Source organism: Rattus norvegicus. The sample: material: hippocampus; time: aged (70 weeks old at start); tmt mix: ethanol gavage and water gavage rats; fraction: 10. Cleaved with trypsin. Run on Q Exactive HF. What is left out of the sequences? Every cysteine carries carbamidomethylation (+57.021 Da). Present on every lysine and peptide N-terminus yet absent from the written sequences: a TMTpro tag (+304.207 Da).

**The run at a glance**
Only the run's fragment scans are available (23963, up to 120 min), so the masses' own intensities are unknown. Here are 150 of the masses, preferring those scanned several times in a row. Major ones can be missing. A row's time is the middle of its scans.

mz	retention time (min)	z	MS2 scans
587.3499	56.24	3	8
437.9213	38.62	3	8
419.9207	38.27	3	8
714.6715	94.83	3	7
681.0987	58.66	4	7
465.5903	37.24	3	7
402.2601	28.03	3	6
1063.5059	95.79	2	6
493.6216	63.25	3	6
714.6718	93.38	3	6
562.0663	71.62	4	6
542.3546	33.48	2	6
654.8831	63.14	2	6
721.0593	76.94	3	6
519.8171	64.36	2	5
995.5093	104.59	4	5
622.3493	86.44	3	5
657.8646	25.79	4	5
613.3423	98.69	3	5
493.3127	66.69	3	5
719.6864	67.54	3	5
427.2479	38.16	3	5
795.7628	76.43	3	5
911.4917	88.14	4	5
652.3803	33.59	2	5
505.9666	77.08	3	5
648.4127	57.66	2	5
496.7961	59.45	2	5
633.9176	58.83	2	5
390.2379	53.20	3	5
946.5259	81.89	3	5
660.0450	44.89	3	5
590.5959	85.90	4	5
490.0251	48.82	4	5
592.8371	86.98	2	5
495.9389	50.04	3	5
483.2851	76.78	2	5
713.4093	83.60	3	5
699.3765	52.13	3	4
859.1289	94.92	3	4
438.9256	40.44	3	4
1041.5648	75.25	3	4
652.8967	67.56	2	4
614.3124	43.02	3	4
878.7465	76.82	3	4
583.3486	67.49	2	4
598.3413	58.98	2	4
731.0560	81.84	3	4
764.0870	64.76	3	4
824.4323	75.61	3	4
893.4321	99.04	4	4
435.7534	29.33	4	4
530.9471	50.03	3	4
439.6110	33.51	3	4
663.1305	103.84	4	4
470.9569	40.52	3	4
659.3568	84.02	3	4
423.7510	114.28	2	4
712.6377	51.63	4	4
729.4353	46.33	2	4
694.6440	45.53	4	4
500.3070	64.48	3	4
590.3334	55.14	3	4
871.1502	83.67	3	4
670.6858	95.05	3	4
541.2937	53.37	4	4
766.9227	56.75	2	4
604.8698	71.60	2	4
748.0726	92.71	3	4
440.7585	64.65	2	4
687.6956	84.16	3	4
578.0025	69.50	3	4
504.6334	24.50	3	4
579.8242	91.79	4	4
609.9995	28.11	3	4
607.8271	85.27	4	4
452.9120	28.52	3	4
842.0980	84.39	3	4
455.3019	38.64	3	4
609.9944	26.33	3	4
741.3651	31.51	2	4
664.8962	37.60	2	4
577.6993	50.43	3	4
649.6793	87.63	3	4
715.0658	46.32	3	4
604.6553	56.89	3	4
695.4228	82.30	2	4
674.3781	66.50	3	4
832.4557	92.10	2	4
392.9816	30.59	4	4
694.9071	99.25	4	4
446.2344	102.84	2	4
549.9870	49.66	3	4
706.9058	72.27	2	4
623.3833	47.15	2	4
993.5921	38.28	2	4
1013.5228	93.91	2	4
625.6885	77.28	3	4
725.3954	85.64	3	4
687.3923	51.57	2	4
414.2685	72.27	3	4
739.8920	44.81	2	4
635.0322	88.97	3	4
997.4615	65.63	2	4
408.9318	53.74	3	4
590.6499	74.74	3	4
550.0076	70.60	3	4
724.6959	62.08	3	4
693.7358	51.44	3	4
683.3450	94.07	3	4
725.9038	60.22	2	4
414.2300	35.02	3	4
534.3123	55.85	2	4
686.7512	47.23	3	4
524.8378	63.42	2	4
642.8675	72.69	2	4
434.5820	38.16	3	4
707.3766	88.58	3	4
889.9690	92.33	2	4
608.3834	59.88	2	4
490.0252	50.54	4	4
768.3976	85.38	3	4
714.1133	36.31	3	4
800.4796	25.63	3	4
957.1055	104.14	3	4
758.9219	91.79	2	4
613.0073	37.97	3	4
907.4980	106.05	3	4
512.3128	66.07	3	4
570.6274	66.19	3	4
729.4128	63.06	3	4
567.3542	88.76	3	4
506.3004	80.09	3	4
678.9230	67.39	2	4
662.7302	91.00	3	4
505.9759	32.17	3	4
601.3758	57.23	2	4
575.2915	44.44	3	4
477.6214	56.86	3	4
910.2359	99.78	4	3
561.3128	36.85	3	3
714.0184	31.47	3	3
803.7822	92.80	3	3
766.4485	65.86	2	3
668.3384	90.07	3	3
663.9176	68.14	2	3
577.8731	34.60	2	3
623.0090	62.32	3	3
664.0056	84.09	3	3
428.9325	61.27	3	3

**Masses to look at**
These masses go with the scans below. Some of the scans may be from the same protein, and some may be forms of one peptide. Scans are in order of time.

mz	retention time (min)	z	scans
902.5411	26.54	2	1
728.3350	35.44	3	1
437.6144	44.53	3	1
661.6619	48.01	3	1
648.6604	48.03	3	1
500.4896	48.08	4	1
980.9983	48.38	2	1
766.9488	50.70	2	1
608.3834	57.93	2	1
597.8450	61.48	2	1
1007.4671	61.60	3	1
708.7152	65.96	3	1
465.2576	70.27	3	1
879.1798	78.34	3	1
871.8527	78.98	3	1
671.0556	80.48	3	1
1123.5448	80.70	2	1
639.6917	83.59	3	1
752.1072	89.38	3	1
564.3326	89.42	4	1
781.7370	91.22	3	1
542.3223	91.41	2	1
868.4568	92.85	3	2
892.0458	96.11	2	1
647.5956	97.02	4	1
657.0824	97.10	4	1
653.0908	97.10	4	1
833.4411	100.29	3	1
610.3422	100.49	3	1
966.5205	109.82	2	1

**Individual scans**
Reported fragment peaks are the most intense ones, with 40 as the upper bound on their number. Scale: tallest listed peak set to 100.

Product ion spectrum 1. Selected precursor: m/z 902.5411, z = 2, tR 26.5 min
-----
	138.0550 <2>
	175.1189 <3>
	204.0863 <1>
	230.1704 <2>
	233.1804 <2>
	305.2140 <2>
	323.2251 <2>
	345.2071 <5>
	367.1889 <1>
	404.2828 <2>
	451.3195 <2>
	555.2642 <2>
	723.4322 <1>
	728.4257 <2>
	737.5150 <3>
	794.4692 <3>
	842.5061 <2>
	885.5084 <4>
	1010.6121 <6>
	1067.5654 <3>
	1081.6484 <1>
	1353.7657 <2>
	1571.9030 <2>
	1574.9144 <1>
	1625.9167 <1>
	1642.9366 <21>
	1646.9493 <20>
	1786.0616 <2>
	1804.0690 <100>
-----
ID: KSADAGSQK, probability 0.90
Protein: Triple functional domain protein (Trio, F1M0Z1)
Annotation: 305.2140 (intact tag) | 451.3195 (y1) | 723.4322 (y4) | 737.5150 (b1) | 794.4692 (y5) | 1010.6121 (b4) | 1067.5654 (y8) | 1081.6484 (b5) | 1353.7657 (b8) | 1804.0690 (parent)

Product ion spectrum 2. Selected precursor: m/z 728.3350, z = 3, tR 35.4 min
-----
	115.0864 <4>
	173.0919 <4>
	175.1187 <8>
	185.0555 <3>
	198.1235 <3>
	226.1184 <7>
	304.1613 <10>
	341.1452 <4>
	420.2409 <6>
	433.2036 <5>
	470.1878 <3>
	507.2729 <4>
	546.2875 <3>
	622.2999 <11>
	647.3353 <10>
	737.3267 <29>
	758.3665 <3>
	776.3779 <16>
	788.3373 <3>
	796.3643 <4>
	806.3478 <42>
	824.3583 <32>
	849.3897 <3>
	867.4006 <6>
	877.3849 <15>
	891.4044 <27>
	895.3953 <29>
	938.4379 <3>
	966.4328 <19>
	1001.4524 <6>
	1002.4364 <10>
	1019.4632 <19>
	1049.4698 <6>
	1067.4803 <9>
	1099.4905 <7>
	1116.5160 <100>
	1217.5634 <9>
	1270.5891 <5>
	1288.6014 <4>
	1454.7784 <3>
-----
ID: DSDDSAATPQDETIEER, probability 0.99
Protein: Triple functional domain protein (Trio, F1M0Z1)
Annotation: 173.0919 (int. AT) | 175.1187 (y1) | 198.1235 (int. PQ-CO) | 226.1184 (int. PQ) | 304.1613 (y2) | 341.1452 (int. PQD) | 420.2409 (b1) | 433.2036 (y3) | 470.1878 (int. PQDE) | 507.2729 (b2) | 546.2875 (y4) | 622.2999 (b3) | 647.3353 (y5) | 737.3267 (b4) | 758.3665 (y6-H2O) | 776.3779 (y6) | 796.3643 (a5) | 806.3478 (b5-H2O) | 824.3583 (b5) | 867.4006 (a6) | 877.3849 (b6-H2O) | 891.4044 (y7) | 895.3953 (b6) | 938.4379 (a7) | 966.4328 (b7) | 1001.4524 (y8-H2O) | 1002.4364 (y8-NH3) | 1019.4632 (y8) | 1049.4698 (b8-H2O) | 1067.4803 (b8) | 1099.4905 (y9-NH3) | 1116.5160 (y9) | 1217.5634 (y10) | 1270.5891 (y11-H2O) | 1288.6014 (y11)

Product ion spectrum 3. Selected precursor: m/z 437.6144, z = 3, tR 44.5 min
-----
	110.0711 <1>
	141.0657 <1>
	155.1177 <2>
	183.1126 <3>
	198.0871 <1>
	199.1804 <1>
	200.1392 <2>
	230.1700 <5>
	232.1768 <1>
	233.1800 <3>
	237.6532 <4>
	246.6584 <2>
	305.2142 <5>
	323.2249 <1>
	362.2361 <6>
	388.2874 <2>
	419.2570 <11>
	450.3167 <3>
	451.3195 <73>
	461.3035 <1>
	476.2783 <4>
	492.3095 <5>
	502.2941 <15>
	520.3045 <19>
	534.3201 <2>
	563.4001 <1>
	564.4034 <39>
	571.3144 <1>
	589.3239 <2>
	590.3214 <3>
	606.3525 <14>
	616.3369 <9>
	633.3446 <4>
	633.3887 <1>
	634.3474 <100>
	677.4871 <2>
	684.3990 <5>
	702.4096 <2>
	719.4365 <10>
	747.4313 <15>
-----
ID: GGTNIIK, probability 0.99
Protein: Casein kinase II subunit alpha (Csnk2a2, F7FH41)
Annotation: 305.2142 (intact tag) | 362.2361 (b1) | 419.2570 (b2) | 451.3195 (y1) | 492.3095 (a3) | 502.2941 (b3-H2O) | 520.3045 (b3) | 564.4034 (y2) | 606.3525 (a4) | 616.3369 (b4-H2O) | 634.3474 (b4) | 677.4871 (y3) | 719.4365 (a5) | 747.4313 (b5)

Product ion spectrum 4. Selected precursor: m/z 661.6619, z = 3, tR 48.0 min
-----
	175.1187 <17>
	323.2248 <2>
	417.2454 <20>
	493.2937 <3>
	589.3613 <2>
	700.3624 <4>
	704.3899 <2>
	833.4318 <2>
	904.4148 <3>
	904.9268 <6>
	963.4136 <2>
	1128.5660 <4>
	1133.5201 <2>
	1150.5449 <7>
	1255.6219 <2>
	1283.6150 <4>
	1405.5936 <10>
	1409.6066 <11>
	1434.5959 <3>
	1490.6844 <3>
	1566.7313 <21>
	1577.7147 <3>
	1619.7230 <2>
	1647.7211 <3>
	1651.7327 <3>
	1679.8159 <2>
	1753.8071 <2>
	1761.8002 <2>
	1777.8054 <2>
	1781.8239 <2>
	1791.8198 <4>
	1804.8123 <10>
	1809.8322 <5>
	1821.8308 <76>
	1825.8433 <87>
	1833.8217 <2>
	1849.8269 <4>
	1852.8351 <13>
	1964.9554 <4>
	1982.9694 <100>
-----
ID: TSPNEGLSGNPADLER with a sodium ion in place of a proton (+21.982 Da) (unlocalised), probability 0.90
Protein: Plasma membrane calcium-transporting ATPase 1 (Atp2b1, P11505)
Annotation: 175.1187 (y1) | 417.2454 (y3) | 493.2937 (b2) | 700.3624 (y6) | 704.3899 (b4) | 1128.5660 (y11) | 1255.6219 (a10) | 1283.6150 (b10) | 1490.6844 (y14) | 1566.7313 (b13) | 1577.7147 (y15) | 1679.8159 (b14) | 1791.8198 (b15-NH3) | 1982.9694 (parent)

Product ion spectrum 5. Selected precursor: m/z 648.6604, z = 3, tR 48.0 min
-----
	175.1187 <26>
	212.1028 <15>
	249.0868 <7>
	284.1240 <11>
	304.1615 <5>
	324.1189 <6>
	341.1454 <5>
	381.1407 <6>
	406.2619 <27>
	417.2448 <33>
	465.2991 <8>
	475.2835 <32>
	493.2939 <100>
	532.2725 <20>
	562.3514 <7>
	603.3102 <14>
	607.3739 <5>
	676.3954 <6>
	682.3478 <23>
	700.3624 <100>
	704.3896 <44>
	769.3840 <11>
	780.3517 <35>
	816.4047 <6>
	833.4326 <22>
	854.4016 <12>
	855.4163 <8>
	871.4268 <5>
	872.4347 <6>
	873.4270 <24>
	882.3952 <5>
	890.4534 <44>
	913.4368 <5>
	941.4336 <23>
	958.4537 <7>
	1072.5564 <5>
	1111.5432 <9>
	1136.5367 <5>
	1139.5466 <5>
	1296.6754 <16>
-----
ID: no peptide assigned

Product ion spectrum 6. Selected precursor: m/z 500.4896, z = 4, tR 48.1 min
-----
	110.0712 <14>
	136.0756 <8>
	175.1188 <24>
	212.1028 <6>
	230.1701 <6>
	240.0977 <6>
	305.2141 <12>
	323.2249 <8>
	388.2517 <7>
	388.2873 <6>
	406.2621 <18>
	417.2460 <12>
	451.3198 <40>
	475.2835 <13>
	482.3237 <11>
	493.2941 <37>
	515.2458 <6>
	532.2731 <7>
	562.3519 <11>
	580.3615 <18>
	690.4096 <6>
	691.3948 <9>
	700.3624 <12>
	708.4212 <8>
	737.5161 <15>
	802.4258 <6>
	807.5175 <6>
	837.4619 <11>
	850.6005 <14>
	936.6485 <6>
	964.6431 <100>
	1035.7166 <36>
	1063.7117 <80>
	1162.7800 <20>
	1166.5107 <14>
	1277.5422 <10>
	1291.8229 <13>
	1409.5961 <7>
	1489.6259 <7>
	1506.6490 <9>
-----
ID: none found

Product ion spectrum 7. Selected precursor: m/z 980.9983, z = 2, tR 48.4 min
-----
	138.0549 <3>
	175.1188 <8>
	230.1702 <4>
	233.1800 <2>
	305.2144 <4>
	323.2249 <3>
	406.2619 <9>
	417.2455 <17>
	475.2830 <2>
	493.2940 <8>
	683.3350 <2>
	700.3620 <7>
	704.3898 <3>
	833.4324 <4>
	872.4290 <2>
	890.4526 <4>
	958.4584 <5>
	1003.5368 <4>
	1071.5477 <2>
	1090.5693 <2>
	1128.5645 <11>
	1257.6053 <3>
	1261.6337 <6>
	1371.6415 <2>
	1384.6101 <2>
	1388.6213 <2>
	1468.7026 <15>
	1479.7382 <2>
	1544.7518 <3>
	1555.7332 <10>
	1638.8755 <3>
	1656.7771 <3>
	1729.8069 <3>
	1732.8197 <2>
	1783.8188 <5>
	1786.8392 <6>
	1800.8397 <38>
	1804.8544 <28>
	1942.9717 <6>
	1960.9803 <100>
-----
Compared with scan 4, this peptide measures about 21.98 Da lighter. Recurring here: scan 4's b2, b4, y1, y3, y6 and y11. Moved by the same mass: that scan's b10 to 1261.6337, b13 to 1544.7518, y14 to 1468.7026, y15 to 1555.7332.
ID: TSPNEGLSGNPADLER, probability 0.99
Protein: Plasma membrane calcium-transporting ATPase 1 (Atp2b1, P11505)
Annotation: 175.1188 (y1) | 305.2144 (intact tag) | 406.2619 (b1) | 417.2455 (y3) | 475.2830 (b2-H2O) | 493.2940 (b2) | 683.3350 (y6-NH3) | 700.3620 (y6) | 704.3898 (b4) | 833.4324 (b5) | 890.4526 (b6) | 958.4584 (y9) | 1003.5368 (b7) | 1071.5477 (y10) | 1090.5693 (b8) | 1128.5645 (y11) | 1257.6053 (y12) | 1261.6337 (b10) | 1371.6415 (y13) | 1468.7026 (y14) | 1544.7518 (b13) | 1555.7332 (y15) | 1960.9803 (parent)

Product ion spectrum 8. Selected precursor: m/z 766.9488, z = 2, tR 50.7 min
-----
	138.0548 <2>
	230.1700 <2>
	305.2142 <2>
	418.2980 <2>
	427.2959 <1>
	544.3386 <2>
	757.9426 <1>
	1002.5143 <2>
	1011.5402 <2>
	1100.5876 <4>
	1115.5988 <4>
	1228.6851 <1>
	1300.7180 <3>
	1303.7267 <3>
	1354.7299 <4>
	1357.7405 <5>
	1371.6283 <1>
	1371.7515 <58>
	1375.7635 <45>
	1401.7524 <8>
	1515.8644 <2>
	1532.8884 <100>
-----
ID: ILSANGEAK, carrying a sodium ion in place of a proton (+21.982 Da) at an undetermined site, probability 0.40
Protein: Plasma membrane calcium-transporting ATPase 1 (Atp2b1, P11505), if the peptide is right
Annotation: 305.2142 (intact tag) | 418.2980 (b1) | 757.9426 (parent-H2O++) | 1002.5143 (y7) | 1011.5402 (b7) | 1115.5988 (y8) | 1532.8884 (parent)

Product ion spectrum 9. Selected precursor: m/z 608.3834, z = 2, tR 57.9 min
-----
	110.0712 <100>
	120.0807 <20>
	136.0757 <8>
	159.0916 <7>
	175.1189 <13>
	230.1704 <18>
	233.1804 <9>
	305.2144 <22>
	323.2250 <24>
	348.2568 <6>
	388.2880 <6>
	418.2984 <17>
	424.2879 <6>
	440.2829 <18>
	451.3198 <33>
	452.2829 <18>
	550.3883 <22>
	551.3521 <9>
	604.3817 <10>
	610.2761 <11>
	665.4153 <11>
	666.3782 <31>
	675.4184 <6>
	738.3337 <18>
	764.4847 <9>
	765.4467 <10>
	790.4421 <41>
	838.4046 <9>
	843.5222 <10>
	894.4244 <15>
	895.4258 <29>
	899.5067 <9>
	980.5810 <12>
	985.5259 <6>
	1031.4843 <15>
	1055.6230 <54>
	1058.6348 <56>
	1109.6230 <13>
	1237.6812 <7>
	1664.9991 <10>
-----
ID: unidentified
Some peaks fit a peptide that may have been co-isolated: LWADHGVQACFGR, 3+, precursor 607.64. Ions: 175.1189 (y1) | 604.3817 (b2) | 610.2761 (y5) | 675.4184 (b3) | 738.3337 (y6) | 790.4421 (b4) | 894.4244 (y8) | 1031.4843 (y9)

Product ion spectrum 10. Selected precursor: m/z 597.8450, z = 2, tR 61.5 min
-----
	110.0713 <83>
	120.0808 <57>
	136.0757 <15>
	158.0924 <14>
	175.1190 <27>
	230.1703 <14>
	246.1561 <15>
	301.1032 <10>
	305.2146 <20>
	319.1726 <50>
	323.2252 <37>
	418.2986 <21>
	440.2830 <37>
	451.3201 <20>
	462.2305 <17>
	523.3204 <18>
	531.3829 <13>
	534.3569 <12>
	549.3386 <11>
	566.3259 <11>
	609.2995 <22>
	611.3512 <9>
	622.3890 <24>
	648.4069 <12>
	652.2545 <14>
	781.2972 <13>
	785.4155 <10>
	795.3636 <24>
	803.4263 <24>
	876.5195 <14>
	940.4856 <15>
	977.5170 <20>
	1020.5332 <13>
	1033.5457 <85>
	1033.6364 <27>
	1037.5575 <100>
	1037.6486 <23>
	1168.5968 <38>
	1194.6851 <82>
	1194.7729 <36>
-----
ID: IMVLDSGR, probability 0.90
Protein: ATP-binding cassette subfamily C member 4 (Abcc4, F1M3J4)
Annotation: 158.0924 (y1-NH3) | 175.1190 (y1) | 305.2146 (intact tag) | 319.1726 (y3) | 418.2986 (b1) | 549.3386 (b2) | 648.4069 (b3) | 876.5195 (b5) | 1194.6851 (parent)

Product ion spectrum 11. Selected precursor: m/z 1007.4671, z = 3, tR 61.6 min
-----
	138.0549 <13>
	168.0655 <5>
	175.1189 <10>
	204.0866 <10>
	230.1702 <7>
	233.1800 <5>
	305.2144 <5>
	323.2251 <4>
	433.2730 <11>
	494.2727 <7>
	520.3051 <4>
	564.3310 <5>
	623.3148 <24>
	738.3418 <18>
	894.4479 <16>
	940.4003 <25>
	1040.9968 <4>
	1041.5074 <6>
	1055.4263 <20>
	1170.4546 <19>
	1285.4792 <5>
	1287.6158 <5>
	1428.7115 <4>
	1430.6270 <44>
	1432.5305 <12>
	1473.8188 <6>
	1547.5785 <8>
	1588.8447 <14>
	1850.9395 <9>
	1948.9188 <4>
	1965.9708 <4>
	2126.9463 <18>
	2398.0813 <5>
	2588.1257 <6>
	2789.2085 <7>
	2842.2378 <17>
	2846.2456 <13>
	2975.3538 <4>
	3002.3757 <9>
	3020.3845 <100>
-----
ID: QSTSADFKDFDDDSDDEATFR, probability 0.99
Protein: Poly(A) binding protein, cytoplasmic 1-like 2A (Pabpc1l2b, A0A8I5ZSJ2)
Annotation: 175.1189 (y1) | 305.2144 (intact tag) | 433.2730 (b1) | 494.2727 (y4) | 520.3051 (b2) | 623.3148 (y5) | 738.3418 (y6) | 894.4479 (b6) | 940.4003 (y8) | 1040.9968 (b13++) | 1041.5074 (b7) | 1055.4263 (y9) | 1170.4546 (y10) | 1285.4792 (y11) | 1473.8188 (b8) | 1547.5785 (y13) | 1588.8447 (b9) | 1850.9395 (b11) | 1965.9708 (b12) | 2126.9463 (y15) | 2398.0813 (b16) | 2588.1257 (y20) | 3020.3845 (parent)

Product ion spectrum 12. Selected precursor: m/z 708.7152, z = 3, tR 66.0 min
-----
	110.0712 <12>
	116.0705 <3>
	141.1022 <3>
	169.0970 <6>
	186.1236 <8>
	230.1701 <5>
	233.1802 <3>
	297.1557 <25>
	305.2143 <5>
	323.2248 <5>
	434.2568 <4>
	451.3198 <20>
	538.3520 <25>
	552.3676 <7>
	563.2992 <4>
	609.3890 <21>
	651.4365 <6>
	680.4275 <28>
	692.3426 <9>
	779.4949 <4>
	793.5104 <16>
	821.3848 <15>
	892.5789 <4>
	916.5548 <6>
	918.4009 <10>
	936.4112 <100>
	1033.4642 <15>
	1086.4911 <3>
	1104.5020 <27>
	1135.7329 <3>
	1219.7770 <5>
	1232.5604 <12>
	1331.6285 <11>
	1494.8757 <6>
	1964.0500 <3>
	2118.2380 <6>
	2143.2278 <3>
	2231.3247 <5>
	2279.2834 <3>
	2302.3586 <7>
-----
ID: EEEEDPAQVLAASK, probability 0.99
Protein: Ubiquitin carboxyl-terminal hydrolase (Mindy2, A0ABK0M6W4)
Annotation: 141.1022 (int. PA-CO) | 169.0970 (int. PA) | 297.1557 (int. PAQ) | 305.2143 (intact tag) | 434.2568 (b1) | 451.3198 (y1) | 538.3520 (y2) | 563.2992 (b2) | 609.3890 (y3) | 680.4275 (y4) | 692.3426 (b3) | 793.5104 (y5) | 821.3848 (b4) | 892.5789 (y6) | 918.4009 (b5-H2O) | 936.4112 (b5) | 1033.4642 (b6) | 1086.4911 (b7-H2O) | 1104.5020 (b7) | 1232.5604 (b8) | 1331.6285 (b9)

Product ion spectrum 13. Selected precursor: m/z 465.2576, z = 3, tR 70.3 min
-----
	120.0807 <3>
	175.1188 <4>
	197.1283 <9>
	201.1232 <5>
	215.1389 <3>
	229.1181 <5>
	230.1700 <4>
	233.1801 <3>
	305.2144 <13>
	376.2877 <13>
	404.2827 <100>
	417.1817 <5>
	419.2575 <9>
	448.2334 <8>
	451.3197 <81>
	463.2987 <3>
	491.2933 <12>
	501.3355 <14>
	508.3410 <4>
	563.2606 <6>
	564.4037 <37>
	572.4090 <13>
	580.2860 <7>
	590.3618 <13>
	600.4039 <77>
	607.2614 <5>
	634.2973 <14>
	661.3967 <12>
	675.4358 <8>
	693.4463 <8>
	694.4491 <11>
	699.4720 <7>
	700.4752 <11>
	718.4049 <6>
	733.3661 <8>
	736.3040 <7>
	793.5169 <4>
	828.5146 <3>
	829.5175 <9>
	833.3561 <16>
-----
ID: WVAVADICR, probability 0.90
Protein: Ras-specific guanine nucleotide-releasing factor 1 (Rasgrf1, P28818) (or a close relative)
Annotation: 175.1188 (y1) | 305.2144 (intact tag) | 448.2334 (y3) | 463.2987 (a1) | 491.2933 (b1) | 563.2606 (y4) | 590.3618 (b2) | 634.2973 (y5) | 661.3967 (b3) | 733.3661 (y6)
Likely also present: VPVVEIK, 3+, precursor 464.64. Ions: 451.3197 (y1) | 501.3355 (b2) | 564.4037 (y2) | 600.4039 (b3) | 693.4463 (y3) | 699.4720 (b4) | 828.5146 (b5)

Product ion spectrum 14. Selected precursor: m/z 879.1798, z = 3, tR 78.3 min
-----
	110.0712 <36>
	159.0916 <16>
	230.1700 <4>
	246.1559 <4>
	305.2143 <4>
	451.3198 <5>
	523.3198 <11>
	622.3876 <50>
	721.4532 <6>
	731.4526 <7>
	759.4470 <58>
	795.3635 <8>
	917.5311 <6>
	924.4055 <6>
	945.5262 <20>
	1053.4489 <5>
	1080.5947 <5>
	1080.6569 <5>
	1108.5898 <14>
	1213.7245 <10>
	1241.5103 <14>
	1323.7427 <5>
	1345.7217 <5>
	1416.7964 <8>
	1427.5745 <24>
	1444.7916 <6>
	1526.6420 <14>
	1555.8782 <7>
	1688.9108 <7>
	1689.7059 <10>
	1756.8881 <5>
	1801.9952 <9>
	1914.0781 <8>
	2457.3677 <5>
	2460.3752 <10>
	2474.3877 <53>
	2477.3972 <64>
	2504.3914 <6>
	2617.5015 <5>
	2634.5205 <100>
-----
ID: VKEDENVPFLLVGNK with a sodium ion in place of a proton (+21.982 Da) (unlocalised), probability 0.90
Protein: Ras-related protein Ral-A (Rala, P63322)
Annotation: 305.2143 (intact tag) | 451.3198 (y1) | 622.3876 (y3) | 721.4532 (y4) | 1080.6569 (b4) | 1345.7217 (b6) | 1416.7964 (a7) | 1444.7916 (b7) | 1555.8782 (y11) | 1688.9108 (b9) | 1801.9952 (b10)

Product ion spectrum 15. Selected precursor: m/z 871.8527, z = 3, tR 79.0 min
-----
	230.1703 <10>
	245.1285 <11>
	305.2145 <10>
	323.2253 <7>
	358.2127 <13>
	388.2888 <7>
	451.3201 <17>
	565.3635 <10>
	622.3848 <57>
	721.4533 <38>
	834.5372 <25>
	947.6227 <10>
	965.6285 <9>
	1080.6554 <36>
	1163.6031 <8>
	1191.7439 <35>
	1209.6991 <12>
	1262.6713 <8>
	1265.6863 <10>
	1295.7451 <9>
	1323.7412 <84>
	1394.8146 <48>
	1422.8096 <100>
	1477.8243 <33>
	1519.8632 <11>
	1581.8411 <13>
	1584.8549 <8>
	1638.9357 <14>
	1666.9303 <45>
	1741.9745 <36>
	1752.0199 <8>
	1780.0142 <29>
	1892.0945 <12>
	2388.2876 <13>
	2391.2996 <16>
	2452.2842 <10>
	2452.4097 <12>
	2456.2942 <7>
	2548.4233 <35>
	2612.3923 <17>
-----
Compared with scan 14, this peptide measures about 21.98 Da lighter. Recurring here: that scan's b4, y1, y3 and y4. Shifted by that mass: that scan's b6 to 1323.7412, b7 to 1422.8096, b9 to 1666.9303, b10 to 1780.0142.
ID: VKEDENVPFLLVGNK, probability 0.99
Protein: Ras-related protein Ral-A (Rala, P63322)
Annotation: 245.1285 (int. PF) | 305.2145 (intact tag) | 358.2127 (int. PFL) | 451.3201 (y1) | 565.3635 (y2) | 622.3848 (y3) | 721.4533 (y4) | 834.5372 (y5) | 947.6227 (y6) | 965.6285 (b3) | 1080.6554 (b4) | 1191.7439 (y8) | 1209.6991 (b5) | 1295.7451 (a6) | 1323.7412 (b6) | 1394.8146 (a7) | 1422.8096 (b7) | 1519.8632 (b8) | 1638.9357 (a9) | 1666.9303 (b9) | 1752.0199 (a10) | 1780.0142 (b10)

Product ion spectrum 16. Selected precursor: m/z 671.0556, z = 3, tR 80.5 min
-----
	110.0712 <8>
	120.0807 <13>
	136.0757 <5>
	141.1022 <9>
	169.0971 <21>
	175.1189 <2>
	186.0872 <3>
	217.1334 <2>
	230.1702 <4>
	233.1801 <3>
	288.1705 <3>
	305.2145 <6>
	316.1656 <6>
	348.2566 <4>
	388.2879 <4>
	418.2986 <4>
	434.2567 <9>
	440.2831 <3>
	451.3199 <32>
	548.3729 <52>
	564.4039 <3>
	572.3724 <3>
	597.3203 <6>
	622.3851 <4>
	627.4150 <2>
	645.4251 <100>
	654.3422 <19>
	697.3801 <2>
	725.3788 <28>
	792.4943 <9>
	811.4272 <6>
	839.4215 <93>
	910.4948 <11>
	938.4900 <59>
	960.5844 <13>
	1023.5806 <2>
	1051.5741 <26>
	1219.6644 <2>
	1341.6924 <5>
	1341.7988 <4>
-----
ID: EYGANVLPAFPPK, probability 0.99
Protein: Sorting nexin-17 (Snx17, Q6AYS6)
Annotation: 120.0807 (F immonium) | 136.0757 (Y immonium) | 141.1022 (int. PA-CO) | 169.0971 (int. PA) | 186.0872 (int. AN) | 305.2145 (intact tag) | 316.1656 (int. PAF) | 434.2567 (b1) | 451.3199 (y1) | 548.3729 (y2) | 597.3203 (b2) | 627.4150 (y3-H2O) | 645.4251 (y3) | 654.3422 (b3) | 697.3801 (a4) | 725.3788 (b4) | 792.4943 (y4) | 811.4272 (a5) | 839.4215 (b5) | 910.4948 (a6) | 938.4900 (b6) | 960.5844 (y6) | 1023.5806 (a7) | 1051.5741 (b7) | 1219.6644 (b9)

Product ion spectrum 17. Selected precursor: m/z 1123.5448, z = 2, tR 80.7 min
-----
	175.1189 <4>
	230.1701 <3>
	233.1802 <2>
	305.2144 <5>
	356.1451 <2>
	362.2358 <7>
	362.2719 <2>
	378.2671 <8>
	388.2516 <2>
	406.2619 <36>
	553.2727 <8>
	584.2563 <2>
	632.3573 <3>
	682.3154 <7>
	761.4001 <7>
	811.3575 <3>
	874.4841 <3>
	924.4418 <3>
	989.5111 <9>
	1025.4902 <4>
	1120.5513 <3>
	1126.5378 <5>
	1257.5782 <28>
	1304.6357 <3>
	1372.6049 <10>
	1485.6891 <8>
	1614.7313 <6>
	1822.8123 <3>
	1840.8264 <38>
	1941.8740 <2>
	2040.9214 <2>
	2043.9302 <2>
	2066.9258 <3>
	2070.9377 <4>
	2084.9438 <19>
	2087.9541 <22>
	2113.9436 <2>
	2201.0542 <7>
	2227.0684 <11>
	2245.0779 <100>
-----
ID: TPEEIDMTTLEESSGFR, probability 0.99
Protein: Ras-specific guanine nucleotide-releasing factor 1 (Rasgrf1, P28818)
Annotation: 175.1189 (y1) | 305.2144 (intact tag) | 356.1451 (int. PEE) | 378.2671 (a1) | 406.2619 (b1) | 553.2727 (y5) | 584.2563 (int. PEEID) | 632.3573 (b3) | 682.3154 (y6) | 761.4001 (b4) | 811.3575 (y7) | 874.4841 (b5) | 924.4418 (y8) | 989.5111 (b6) | 1025.4902 (y9) | 1120.5513 (b7) | 1126.5378 (y10) | 1257.5782 (y11) | 1304.6357 (b9-H2O) | 1372.6049 (y12) | 1485.6891 (y13) | 1614.7313 (y14) | 1822.8123 (y16-H2O) | 1840.8264 (y16)

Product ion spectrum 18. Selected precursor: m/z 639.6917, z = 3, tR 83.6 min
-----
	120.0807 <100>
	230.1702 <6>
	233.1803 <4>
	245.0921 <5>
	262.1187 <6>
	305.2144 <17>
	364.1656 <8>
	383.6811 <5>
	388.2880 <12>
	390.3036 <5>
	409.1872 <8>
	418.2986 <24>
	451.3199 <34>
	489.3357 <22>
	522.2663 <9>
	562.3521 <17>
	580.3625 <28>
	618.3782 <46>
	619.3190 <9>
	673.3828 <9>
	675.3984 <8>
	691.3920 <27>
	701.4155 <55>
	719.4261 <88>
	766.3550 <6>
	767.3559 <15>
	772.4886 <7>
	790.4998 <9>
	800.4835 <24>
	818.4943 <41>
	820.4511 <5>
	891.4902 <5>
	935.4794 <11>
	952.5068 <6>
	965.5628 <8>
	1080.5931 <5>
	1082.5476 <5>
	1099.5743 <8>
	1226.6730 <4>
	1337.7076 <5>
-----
ID: no confident match

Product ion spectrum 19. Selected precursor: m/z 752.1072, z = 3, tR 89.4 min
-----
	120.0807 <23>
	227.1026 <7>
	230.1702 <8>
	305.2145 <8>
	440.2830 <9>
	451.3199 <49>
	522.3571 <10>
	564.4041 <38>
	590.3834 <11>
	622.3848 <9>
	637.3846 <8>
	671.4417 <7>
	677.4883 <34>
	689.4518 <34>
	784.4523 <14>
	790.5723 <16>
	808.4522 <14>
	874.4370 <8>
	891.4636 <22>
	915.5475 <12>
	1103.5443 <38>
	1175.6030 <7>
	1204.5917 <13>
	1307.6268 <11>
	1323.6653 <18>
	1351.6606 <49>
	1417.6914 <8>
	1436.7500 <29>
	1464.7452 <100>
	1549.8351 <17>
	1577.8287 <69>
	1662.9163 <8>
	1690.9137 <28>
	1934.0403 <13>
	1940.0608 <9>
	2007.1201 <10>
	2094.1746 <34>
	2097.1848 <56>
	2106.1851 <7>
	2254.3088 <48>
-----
ID: WERDPDTFLIIIK, probability 0.99
Protein: 3-hydroxyisobutyryl-CoA hydrolase, mitochondrial (Hibch, Q5XIE6)
Annotation: 120.0807 (F immonium) | 305.2145 (intact tag) | 451.3199 (y1) | 564.4041 (y2) | 677.4883 (y3) | 790.5723 (y4) | 874.4370 (b4-NH3) | 891.4636 (b4) | 1103.5443 (b6) | 1204.5917 (b7) | 1323.6653 (a8) | 1351.6606 (b8) | 1436.7500 (a9) | 1464.7452 (b9) | 1549.8351 (a10) | 1577.8287 (b10) | 1662.9163 (a11) | 1690.9137 (b11) | 2254.3088 (parent)

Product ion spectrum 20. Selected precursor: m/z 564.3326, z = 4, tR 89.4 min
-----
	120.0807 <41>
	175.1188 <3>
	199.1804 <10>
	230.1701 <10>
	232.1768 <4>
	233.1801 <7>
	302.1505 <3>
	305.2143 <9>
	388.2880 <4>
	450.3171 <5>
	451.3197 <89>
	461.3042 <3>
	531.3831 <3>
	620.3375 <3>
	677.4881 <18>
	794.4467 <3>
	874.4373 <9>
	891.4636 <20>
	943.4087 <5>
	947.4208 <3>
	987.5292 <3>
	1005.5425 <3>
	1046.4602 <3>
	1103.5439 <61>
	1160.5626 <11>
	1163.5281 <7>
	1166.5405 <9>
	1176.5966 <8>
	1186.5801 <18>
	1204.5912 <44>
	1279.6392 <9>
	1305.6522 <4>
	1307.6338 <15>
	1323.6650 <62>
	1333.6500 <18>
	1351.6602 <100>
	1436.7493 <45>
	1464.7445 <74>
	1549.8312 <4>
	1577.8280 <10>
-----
The same neutral mass as scan 19, in a different charge state and at about the same time. Shared peaks include scan 19's b4, b6, b7, b8, b9, b10, y1 and y3.
ID: WERDPDTFLIIIK, probability 0.99
Protein: 3-hydroxyisobutyryl-CoA hydrolase, mitochondrial (Hibch, Q5XIE6)
Annotation: 120.0807 (F immonium) | 305.2143 (intact tag) | 451.3197 (y1) | 620.3375 (b2) | 677.4881 (y3) | 874.4373 (b4-NH3) | 891.4636 (b4) | 1103.5439 (b6) | 1176.5966 (a7) | 1186.5801 (b7-H2O) | 1204.5912 (b7) | 1323.6650 (a8) | 1333.6500 (b8-H2O) | 1351.6602 (b8) | 1436.7493 (a9) | 1464.7445 (b9) | 1549.8312 (a10) | 1577.8280 (b10)

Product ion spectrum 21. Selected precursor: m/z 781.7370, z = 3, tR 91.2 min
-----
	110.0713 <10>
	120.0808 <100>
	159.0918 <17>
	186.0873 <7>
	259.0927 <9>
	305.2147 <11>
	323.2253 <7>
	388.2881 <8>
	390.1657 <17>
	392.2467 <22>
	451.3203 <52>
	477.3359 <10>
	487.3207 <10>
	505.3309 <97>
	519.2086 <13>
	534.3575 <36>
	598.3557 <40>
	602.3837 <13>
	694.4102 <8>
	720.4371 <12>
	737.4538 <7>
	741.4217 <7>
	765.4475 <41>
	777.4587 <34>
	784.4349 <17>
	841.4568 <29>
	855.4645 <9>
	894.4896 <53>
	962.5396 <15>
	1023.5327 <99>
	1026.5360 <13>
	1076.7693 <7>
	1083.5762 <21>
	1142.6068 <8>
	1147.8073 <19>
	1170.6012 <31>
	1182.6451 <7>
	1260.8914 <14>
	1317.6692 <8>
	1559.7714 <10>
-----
ID: SIPYEEFFGQGWM(ox)K, probability 0.99
Protein: Ras-specific guanine nucleotide-releasing factor 1 (Rasgrf1, P28818)
Annotation: 120.0808 (F immonium) | 159.0918 (W immonium) | 186.0873 (int. GQ) | 259.0927 (int. EE) | 305.2147 (intact tag) | 390.1657 (int. PYE) | 392.2467 (b1) | 451.3203 (y1) | 477.3359 (a2) | 487.3207 (b2-H2O) | 505.3309 (b2) | 519.2086 (int. PYEE) | 534.3575 (y2-CH4SO) | 598.3557 (y2) | 602.3837 (b3) | 720.4371 (y3-CH4SO) | 737.4538 (a4) | 765.4475 (b4) | 777.4587 (y4-CH4SO) | 784.4349 (y3) | 841.4568 (y4) | 894.4896 (b5) | 962.5396 (y6-CH4SO) | 1023.5327 (b6) | 1026.5360 (y6) | 1142.6068 (a7) | 1170.6012 (b7) | 1317.6692 (b8) | 1559.7714 (b11)

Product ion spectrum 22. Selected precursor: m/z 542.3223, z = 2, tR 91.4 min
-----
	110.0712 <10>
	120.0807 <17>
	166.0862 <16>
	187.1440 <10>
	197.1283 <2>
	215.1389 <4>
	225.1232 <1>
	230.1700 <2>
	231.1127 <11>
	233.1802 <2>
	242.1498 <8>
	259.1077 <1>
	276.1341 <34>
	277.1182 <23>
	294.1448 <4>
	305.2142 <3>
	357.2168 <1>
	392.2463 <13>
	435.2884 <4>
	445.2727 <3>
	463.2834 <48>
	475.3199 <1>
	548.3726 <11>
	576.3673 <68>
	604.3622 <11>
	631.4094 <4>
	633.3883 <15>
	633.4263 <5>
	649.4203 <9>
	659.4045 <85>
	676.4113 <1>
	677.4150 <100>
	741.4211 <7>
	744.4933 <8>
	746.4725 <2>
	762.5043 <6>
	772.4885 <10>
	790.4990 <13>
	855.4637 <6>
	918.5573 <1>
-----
ID: SALTLQF, probability 0.95
Protein: Ras-related protein Ral-A (Rala, P63322) (or a close relative)
Annotation: 120.0807 (F immonium) | 166.0862 (y1) | 187.1440 (int. LT-CO) | 197.1283 (int. LT-H2O) | 215.1389 (int. LT) | 242.1498 (int. LQ) | 276.1341 (y2-H2O) | 277.1182 (y2-NH3) | 294.1448 (y2) | 305.2142 (intact tag) | 392.2463 (b1) | 435.2884 (a2) | 445.2727 (b2-H2O) | 463.2834 (b2) | 548.3726 (a3) | 576.3673 (b3) | 649.4203 (a4) | 659.4045 (b4-H2O) | 677.4150 (b4) | 762.5043 (a5) | 772.4885 (b5-H2O) | 790.4990 (b5) | 918.5573 (b6)

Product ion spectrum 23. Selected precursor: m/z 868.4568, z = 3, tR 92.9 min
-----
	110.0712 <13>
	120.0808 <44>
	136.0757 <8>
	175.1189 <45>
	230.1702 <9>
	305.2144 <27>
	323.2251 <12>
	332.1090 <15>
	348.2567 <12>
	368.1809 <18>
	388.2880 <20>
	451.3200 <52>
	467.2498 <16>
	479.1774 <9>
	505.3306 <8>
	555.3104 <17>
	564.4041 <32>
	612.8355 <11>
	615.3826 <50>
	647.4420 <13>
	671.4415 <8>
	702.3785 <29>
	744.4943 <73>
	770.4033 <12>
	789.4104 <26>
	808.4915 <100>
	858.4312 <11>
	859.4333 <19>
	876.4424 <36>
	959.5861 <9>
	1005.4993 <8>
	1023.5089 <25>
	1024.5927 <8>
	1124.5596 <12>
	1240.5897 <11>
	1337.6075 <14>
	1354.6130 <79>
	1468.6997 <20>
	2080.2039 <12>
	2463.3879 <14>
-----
ID: SYFSSFTDDIISQPM(ox)LK, probability 0.99
Protein: Mitochondrial import receptor subunit TOM70 (Tomm70, Q75Q39)
Annotation: 120.0808 (F immonium) | 136.0757 (Y immonium) | 305.2144 (intact tag) | 332.1090 (int. TDD) | 451.3200 (y1) | 479.1774 (int. FTDD) | 555.3104 (b2) | 564.4041 (y2) | 647.4420 (y3-CH4SO) | 702.3785 (b3) | 744.4943 (y4-CH4SO) | 789.4104 (b4) | 808.4915 (y4) | 858.4312 (b5-H2O) | 876.4424 (b5) | 959.5861 (y6-CH4SO) | 1005.4993 (b6-H2O) | 1023.5089 (b6) | 1124.5596 (b7) | 1354.6130 (b9)

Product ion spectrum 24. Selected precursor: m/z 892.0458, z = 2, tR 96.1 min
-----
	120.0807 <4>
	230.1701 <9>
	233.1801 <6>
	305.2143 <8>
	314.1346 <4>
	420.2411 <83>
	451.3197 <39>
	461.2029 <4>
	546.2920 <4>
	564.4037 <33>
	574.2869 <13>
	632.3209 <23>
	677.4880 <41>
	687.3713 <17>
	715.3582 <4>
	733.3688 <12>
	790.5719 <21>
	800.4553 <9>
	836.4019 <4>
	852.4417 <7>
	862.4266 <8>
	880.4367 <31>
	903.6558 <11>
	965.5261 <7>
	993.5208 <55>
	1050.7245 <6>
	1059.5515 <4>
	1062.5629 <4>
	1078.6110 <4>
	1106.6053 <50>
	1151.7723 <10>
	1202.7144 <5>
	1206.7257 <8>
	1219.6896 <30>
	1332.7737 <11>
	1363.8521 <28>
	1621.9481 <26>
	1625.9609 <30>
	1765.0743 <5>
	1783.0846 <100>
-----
Against scan 19, the neutral mass is about 471.22 Da lighter. Shared peaks include that scan's y1, y2, y3 and y4. Moved by the same mass: that scan's b4 to 420.2411 (b1 here), b6 to 632.3209 (b3 here), b7 to 733.3688 (b4 here), b8 to 880.4367 (b5 here), b9 to 993.5208 (b6 here).
ID: DPDTFLIIIK, probability 0.99
Protein: 3-hydroxyisobutyryl-CoA hydrolase, mitochondrial (Hibch, Q5XIE6)
Annotation: 120.0807 (F immonium) | 305.2143 (intact tag) | 314.1346 (int. PDT) | 420.2411 (b1) | 451.3197 (y1) | 461.2029 (int. PDTF) | 564.4037 (y2) | 574.2869 (int. PDTFL) | 632.3209 (b3) | 677.4880 (y3) | 687.3713 (int. PDTFLI) | 715.3582 (b4-H2O) | 733.3688 (b4) | 790.5719 (y4) | 852.4417 (a5) | 862.4266 (b5-H2O) | 880.4367 (b5) | 903.6558 (y5) | 965.5261 (a6) | 993.5208 (b6) | 1050.7245 (y6) | 1078.6110 (a7) | 1106.6053 (b7) | 1151.7723 (y7) | 1219.6896 (b8) | 1332.7737 (b9) | 1363.8521 (y9) | 1783.0846 (parent)

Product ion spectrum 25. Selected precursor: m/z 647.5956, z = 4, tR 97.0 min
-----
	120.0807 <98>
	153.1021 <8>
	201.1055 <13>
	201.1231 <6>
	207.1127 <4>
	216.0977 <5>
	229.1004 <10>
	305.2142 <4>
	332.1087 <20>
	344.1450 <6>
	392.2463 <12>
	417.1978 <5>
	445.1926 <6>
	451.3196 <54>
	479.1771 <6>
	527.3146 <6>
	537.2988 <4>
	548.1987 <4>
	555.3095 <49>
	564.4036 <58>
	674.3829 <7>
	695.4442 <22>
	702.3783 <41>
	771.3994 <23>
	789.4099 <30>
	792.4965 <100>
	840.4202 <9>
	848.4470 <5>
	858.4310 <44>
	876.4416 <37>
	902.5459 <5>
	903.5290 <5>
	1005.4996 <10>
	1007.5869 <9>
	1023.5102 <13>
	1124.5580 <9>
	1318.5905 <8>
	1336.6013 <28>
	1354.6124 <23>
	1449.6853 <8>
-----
Relative to scan 23, the neutral mass is about 16.00 Da lighter. The peaks in common include that scan's b3, b4, b5, b6, b7, b9, y1 and y2. Shifted by that mass: scan 23's y4 to 792.4965.
ID: SYFSSFTDDIISQPMLK, probability 0.99
Protein: Mitochondrial import receptor subunit TOM70 (Tomm70, Q75Q39)
Annotation: 120.0807 (F immonium) | 201.1055 (int. PM-CO) | 201.1231 (int. IS) | 216.0977 (int. SQ) | 229.1004 (int. PM) | 305.2142 (intact tag) | 332.1087 (int. TDD) | 344.1450 (int. DDI) | 392.2463 (b1) | 445.1926 (int. TDDI) | 451.3196 (y1) | 479.1771 (int. FTDD) | 527.3146 (a2) | 537.2988 (b2-H2O) | 555.3095 (b2) | 564.4036 (y2) | 674.3829 (a3) | 695.4442 (y3) | 702.3783 (b3) | 771.3994 (b4-H2O) | 789.4099 (b4) | 792.4965 (y4) | 848.4470 (a5) | 858.4310 (b5-H2O) | 876.4416 (b5) | 903.5290 (y5-NH3) | 1005.4996 (b6-H2O) | 1007.5869 (y6) | 1023.5102 (b6) | 1124.5580 (b7) | 1336.6013 (b9-H2O) | 1354.6124 (b9) | 1449.6853 (b10-H2O)

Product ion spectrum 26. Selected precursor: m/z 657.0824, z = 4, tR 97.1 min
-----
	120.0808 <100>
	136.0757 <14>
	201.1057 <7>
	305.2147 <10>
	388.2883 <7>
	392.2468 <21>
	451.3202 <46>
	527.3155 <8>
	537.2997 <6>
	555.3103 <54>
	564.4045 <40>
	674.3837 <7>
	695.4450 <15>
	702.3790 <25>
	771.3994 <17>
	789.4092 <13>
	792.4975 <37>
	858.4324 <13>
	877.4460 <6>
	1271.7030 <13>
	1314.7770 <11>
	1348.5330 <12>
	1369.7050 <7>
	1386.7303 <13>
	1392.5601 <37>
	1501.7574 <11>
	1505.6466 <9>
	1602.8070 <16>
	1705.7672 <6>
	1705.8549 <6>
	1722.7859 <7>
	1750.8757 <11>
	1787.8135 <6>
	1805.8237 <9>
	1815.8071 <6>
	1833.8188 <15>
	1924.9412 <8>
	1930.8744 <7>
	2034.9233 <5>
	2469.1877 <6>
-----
Compared with scan 25, this peptide measures about 37.95 Da heavier. Shared peaks include that scan's b1, b2, b3, b4, y1, y2, y3 and y4. Moved by the same mass: that scan's b9 to 1392.5601.
ID: SYFSSFTDDIISQPMLK and a calcium ion in place of two protons (+37.947 Da), position not fixed by the fragments, probability 0.90
Protein: Mitochondrial import receptor subunit TOM70 (Tomm70, Q75Q39)
Annotation: 120.0808 (F immonium) | 136.0757 (Y immonium) | 305.2147 (intact tag) | 392.2468 (b1) | 451.3202 (y1) | 527.3155 (a2) | 537.2997 (b2-H2O) | 555.3103 (b2) | 564.4045 (y2) | 674.3837 (a3) | 695.4450 (y3) | 702.3790 (b3) | 771.3994 (b4-H2O) | 789.4092 (b4) | 792.4975 (y4) | 858.4324 (b5-H2O) | 1369.7050 (y9-NH3) | 1386.7303 (y9) | 1392.5601 (b9) | 1501.7574 (y10) | 1505.6466 (b10) | 1602.8070 (y11) | 1705.7672 (b12) | 1805.8237 (a13) | 1815.8071 (b13-H2O) | 1833.8188 (b13) | 1930.8744 (b14)

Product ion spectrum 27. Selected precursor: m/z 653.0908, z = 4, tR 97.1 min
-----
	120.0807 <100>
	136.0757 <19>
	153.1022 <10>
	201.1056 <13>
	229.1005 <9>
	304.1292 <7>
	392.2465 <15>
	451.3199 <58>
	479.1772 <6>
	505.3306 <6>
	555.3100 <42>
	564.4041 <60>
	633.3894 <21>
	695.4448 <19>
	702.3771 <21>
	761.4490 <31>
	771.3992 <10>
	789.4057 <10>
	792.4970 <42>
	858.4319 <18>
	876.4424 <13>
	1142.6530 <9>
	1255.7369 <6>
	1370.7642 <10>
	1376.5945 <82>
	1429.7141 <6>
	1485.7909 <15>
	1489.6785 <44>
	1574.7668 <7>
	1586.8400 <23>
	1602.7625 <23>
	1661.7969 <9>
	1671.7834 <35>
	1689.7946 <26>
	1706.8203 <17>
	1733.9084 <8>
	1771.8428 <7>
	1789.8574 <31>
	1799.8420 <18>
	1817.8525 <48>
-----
Compared with scan 25, this peptide measures about 21.98 Da heavier. Recurring here: scan 25's b2, b3, b4, b5, y1, y2, y3 and y4. Shifted by that mass: that scan's b9 to 1376.5945.
ID: SYFSSFTDDIISQPMLK plus a sodium ion in place of a proton (+21.982 Da), site not determined, probability 0.90
Protein: Mitochondrial import receptor subunit TOM70 (Tomm70, Q75Q39)
Annotation: 120.0807 (F immonium) | 136.0757 (Y immonium) | 201.1056 (int. PM-CO) | 229.1005 (int. PM) | 392.2465 (b1) | 451.3199 (y1) | 555.3100 (b2) | 564.4041 (y2) | 695.4448 (y3) | 702.3771 (b3) | 771.3992 (b4-H2O) | 789.4057 (b4) | 792.4970 (y4) | 858.4319 (b5-H2O) | 876.4424 (b5) | 1370.7642 (y9) | 1376.5945 (b9) | 1485.7909 (y10) | 1489.6785 (b10) | 1574.7668 (a11) | 1586.8400 (y11) | 1602.7625 (b11) | 1661.7969 (a12) | 1671.7834 (b12-H2O) | 1689.7946 (b12) | 1733.9084 (y12) | 1789.8574 (a13) | 1799.8420 (b13-H2O) | 1817.8525 (b13)

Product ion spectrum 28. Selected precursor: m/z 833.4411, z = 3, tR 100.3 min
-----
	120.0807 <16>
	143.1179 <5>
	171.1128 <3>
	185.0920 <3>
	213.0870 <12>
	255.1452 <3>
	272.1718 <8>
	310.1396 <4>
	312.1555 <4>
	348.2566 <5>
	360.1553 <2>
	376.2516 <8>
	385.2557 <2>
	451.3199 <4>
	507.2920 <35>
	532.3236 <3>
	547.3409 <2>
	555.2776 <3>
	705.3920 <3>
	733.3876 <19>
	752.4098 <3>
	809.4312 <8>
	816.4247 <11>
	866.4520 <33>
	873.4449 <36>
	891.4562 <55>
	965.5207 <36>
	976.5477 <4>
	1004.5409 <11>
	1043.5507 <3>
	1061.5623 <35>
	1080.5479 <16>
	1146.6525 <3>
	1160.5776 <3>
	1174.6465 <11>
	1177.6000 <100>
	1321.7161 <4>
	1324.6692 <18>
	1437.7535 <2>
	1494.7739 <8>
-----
ID: AMPETGIGLFPDVGGGYFLPR, probability 0.99
Protein: 3-hydroxyisobutyryl-CoA hydrolase, mitochondrial (Hibch, Q5XIE6)
Annotation: 120.0807 (F immonium) | 143.1179 (int. GI-CO) | 171.1128 (int. GI) | 185.0920 (int. PD-CO) | 213.0870 (int. PD) | 255.1452 (y2-NH3) | 272.1718 (y2) | 312.1555 (int. PDV) | 348.2566 (a1) | 360.1553 (int. FPD) | 376.2516 (b1) | 385.2557 (y3) | 507.2920 (b2) | 532.3236 (y4) | 555.2776 (int. PETGIG) | 705.3920 (a4) | 733.3876 (b4) | 752.4098 (y6) | 809.4312 (y7) | 816.4247 (b5-H2O) | 866.4520 (y8) | 873.4449 (b6-H2O) | 891.4562 (b6) | 965.5207 (y9) | 976.5477 (a7) | 1004.5409 (b7) | 1043.5507 (b8-H2O) | 1061.5623 (b8) | 1080.5479 (y10) | 1146.6525 (a9) | 1160.5776 (y11-NH3) | 1174.6465 (b9) | 1177.6000 (y11) | 1321.7161 (b10) | 1324.6692 (y12) | 1437.7535 (y13) | 1494.7739 (y14)

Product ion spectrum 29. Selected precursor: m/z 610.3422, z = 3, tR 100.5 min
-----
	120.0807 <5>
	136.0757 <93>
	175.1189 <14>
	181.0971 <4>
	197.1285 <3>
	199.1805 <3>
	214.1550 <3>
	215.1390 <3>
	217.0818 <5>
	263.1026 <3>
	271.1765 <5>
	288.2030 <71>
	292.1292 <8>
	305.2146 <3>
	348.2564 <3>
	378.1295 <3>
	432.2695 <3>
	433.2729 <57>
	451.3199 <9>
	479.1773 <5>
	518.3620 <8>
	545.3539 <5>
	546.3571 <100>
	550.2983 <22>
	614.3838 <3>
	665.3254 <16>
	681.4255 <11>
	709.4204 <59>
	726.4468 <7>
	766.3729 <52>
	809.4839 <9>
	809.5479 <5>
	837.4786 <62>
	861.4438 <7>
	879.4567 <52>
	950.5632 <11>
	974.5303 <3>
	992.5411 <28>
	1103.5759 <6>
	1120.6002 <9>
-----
ID: QLYQILTDFDIR, probability 0.99
Protein: Casein kinase II subunit alpha (Csnk2a2, F7FH41)
Annotation: 120.0807 (F immonium) | 136.0757 (Y immonium) | 175.1189 (y1) | 197.1285 (int. LT-H2O) | 215.1390 (int. LT) | 217.0818 (int. TD) | 263.1026 (int. DF) | 271.1765 (y2-NH3) | 288.2030 (y2) | 292.1292 (int. YQ) | 305.2146 (intact tag) | 378.1295 (int. DFD) | 433.2729 (b1) | 479.1773 (int. TDFD) | 518.3620 (a2) | 546.3571 (b2) | 550.2983 (y4) | 665.3254 (y5) | 681.4255 (a3) | 709.4204 (b3) | 766.3729 (y6) | 809.4839 (a4) | 837.4786 (b4) | 861.4438 (y7-H2O) | 879.4567 (y7) | 950.5632 (b5) | 974.5303 (y8-H2O) | 992.5411 (y8) | 1103.5759 (y9-NH3) | 1120.6002 (y9)

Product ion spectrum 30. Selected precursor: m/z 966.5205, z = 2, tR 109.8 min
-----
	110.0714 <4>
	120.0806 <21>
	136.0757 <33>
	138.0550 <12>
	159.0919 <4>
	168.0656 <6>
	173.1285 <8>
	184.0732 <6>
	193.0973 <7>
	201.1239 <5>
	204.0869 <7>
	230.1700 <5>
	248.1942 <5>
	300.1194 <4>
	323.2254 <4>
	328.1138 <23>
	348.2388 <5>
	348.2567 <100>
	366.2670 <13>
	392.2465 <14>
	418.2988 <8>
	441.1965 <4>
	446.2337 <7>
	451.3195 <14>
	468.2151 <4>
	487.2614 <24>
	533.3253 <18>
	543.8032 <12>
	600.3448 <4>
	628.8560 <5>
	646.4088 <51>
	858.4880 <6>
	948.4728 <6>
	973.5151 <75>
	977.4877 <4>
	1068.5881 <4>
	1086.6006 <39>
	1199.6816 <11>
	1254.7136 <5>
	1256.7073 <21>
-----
ID: LDLPDDLIGYFSLF, probability 0.99
Protein: Sorting nexin-17 (Snx17, Q6AYS6)
Annotation: 120.0806 (F immonium) | 136.0757 (Y immonium) | 173.1285 (int. SL-CO) | 201.1239 (int. SL) | 328.1138 (int. PDD) | 418.2988 (b1) | 441.1965 (int. DLPD) | 533.3253 (b2) | 646.4088 (b3) | 858.4880 (b5) | 973.5151 (b6) | 1068.5881 (b7-H2O) | 1086.6006 (b7) | 1199.6816 (b8) | 1256.7073 (b9)

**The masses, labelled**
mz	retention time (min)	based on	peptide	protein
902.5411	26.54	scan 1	KSADAGSQK	Trio
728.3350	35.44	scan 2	DSDDSAATPQDETIEER	Trio
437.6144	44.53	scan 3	GGTNIIK	Csnk2a2
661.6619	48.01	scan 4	TSPNEGLSGNPADLER with a sodium ion in place of a proton (+21.982 Da) (unlocalised)	Atp2b1
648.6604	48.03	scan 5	unknown	-
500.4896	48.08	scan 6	unknown	-
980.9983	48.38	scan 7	TSPNEGLSGNPADLER	Atp2b1
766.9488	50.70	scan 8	ILSANGEAK and a sodium ion in place of a proton (+21.982 Da), position not fixed by the fragments (only a guess)	Atp2b1, if the peptide is right
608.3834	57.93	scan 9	unknown	-
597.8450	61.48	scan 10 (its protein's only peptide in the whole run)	IMVLDSGR	Abcc4 (rests on one peptide)
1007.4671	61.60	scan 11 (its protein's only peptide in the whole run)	QSTSADFKDFDDDSDDEATFR	Pabpc1l2b (rests on one peptide)
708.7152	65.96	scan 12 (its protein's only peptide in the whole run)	EEEEDPAQVLAASK	Mindy2 (rests on one peptide)
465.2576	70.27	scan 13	WVAVADICR	Rasgrf1 (or a close relative)
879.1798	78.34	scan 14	VKEDENVPFLLVGNK plus a sodium ion in place of a proton (+21.982 Da), site not determined	Rala
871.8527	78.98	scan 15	VKEDENVPFLLVGNK	Rala
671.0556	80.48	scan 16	EYGANVLPAFPPK	Snx17
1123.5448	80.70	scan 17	TPEEIDMTTLEESSGFR	Rasgrf1
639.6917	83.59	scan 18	unknown	-
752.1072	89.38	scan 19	WERDPDTFLIIIK	Hibch
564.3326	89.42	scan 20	WERDPDTFLIIIK	Hibch
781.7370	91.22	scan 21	SIPYEEFFGQGWM(ox)K	Rasgrf1
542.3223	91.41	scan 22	SALTLQF	Rala (or a close relative)
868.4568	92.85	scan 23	SYFSSFTDDIISQPM(ox)LK	Tomm70
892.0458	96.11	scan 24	DPDTFLIIIK	Hibch
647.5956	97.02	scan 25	SYFSSFTDDIISQPMLK	Tomm70
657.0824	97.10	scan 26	SYFSSFTDDIISQPMLK, carrying a calcium ion in place of two protons (+37.947 Da) at an undetermined site	Tomm70
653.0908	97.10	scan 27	SYFSSFTDDIISQPMLK and a sodium ion in place of a proton (+21.982 Da), position not fixed by the fragments	Tomm70
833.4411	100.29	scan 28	AMPETGIGLFPDVGGGYFLPR	Hibch
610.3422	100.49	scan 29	QLYQILTDFDIR	Csnk2a2
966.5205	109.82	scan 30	LDLPDDLIGYFSLF	Snx17

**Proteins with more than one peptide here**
- Scans 1 and 2: 2 peptides of Triple functional domain protein (Trio, F1M0Z1). These scans cover residues 1808-1833 of its 3100 residues.
- Scans 3 and 29: 2 peptides of Casein kinase II subunit alpha (Csnk2a2, F7FH41). These scans cover residues 203-209 and 236-247 of its 462 residues.
- Scans 13, 17 and 21: 3 peptides of Ras-specific guanine nucleotide-releasing factor 1 (Rasgrf1, P28818). These scans cover residues 792-808, 1027-1040 and 1084-1092 of its 1244 residues. 1 of the peptides could also come from a close relative.
- Scans 14, 15 and 22: 2 peptides of Ras-related protein Ral-A (Rala, P63322). These scans cover residues 28-34 and 114-128 of its 206 residues. 1 of the peptides could also come from a close relative.
- Scans 16 and 30: 2 peptides of Sorting nexin-17 (Snx17, Q6AYS6). These scans cover residues 50-62 and 150-163 of its 470 residues.
- Scans 19, 20, 24 and 28: 3 peptides of 3-hydroxyisobutyryl-CoA hydrolase, mitochondrial (Hibch, Q5XIE6). These scans cover residues 74-86 and 165-185 of its 385 residues.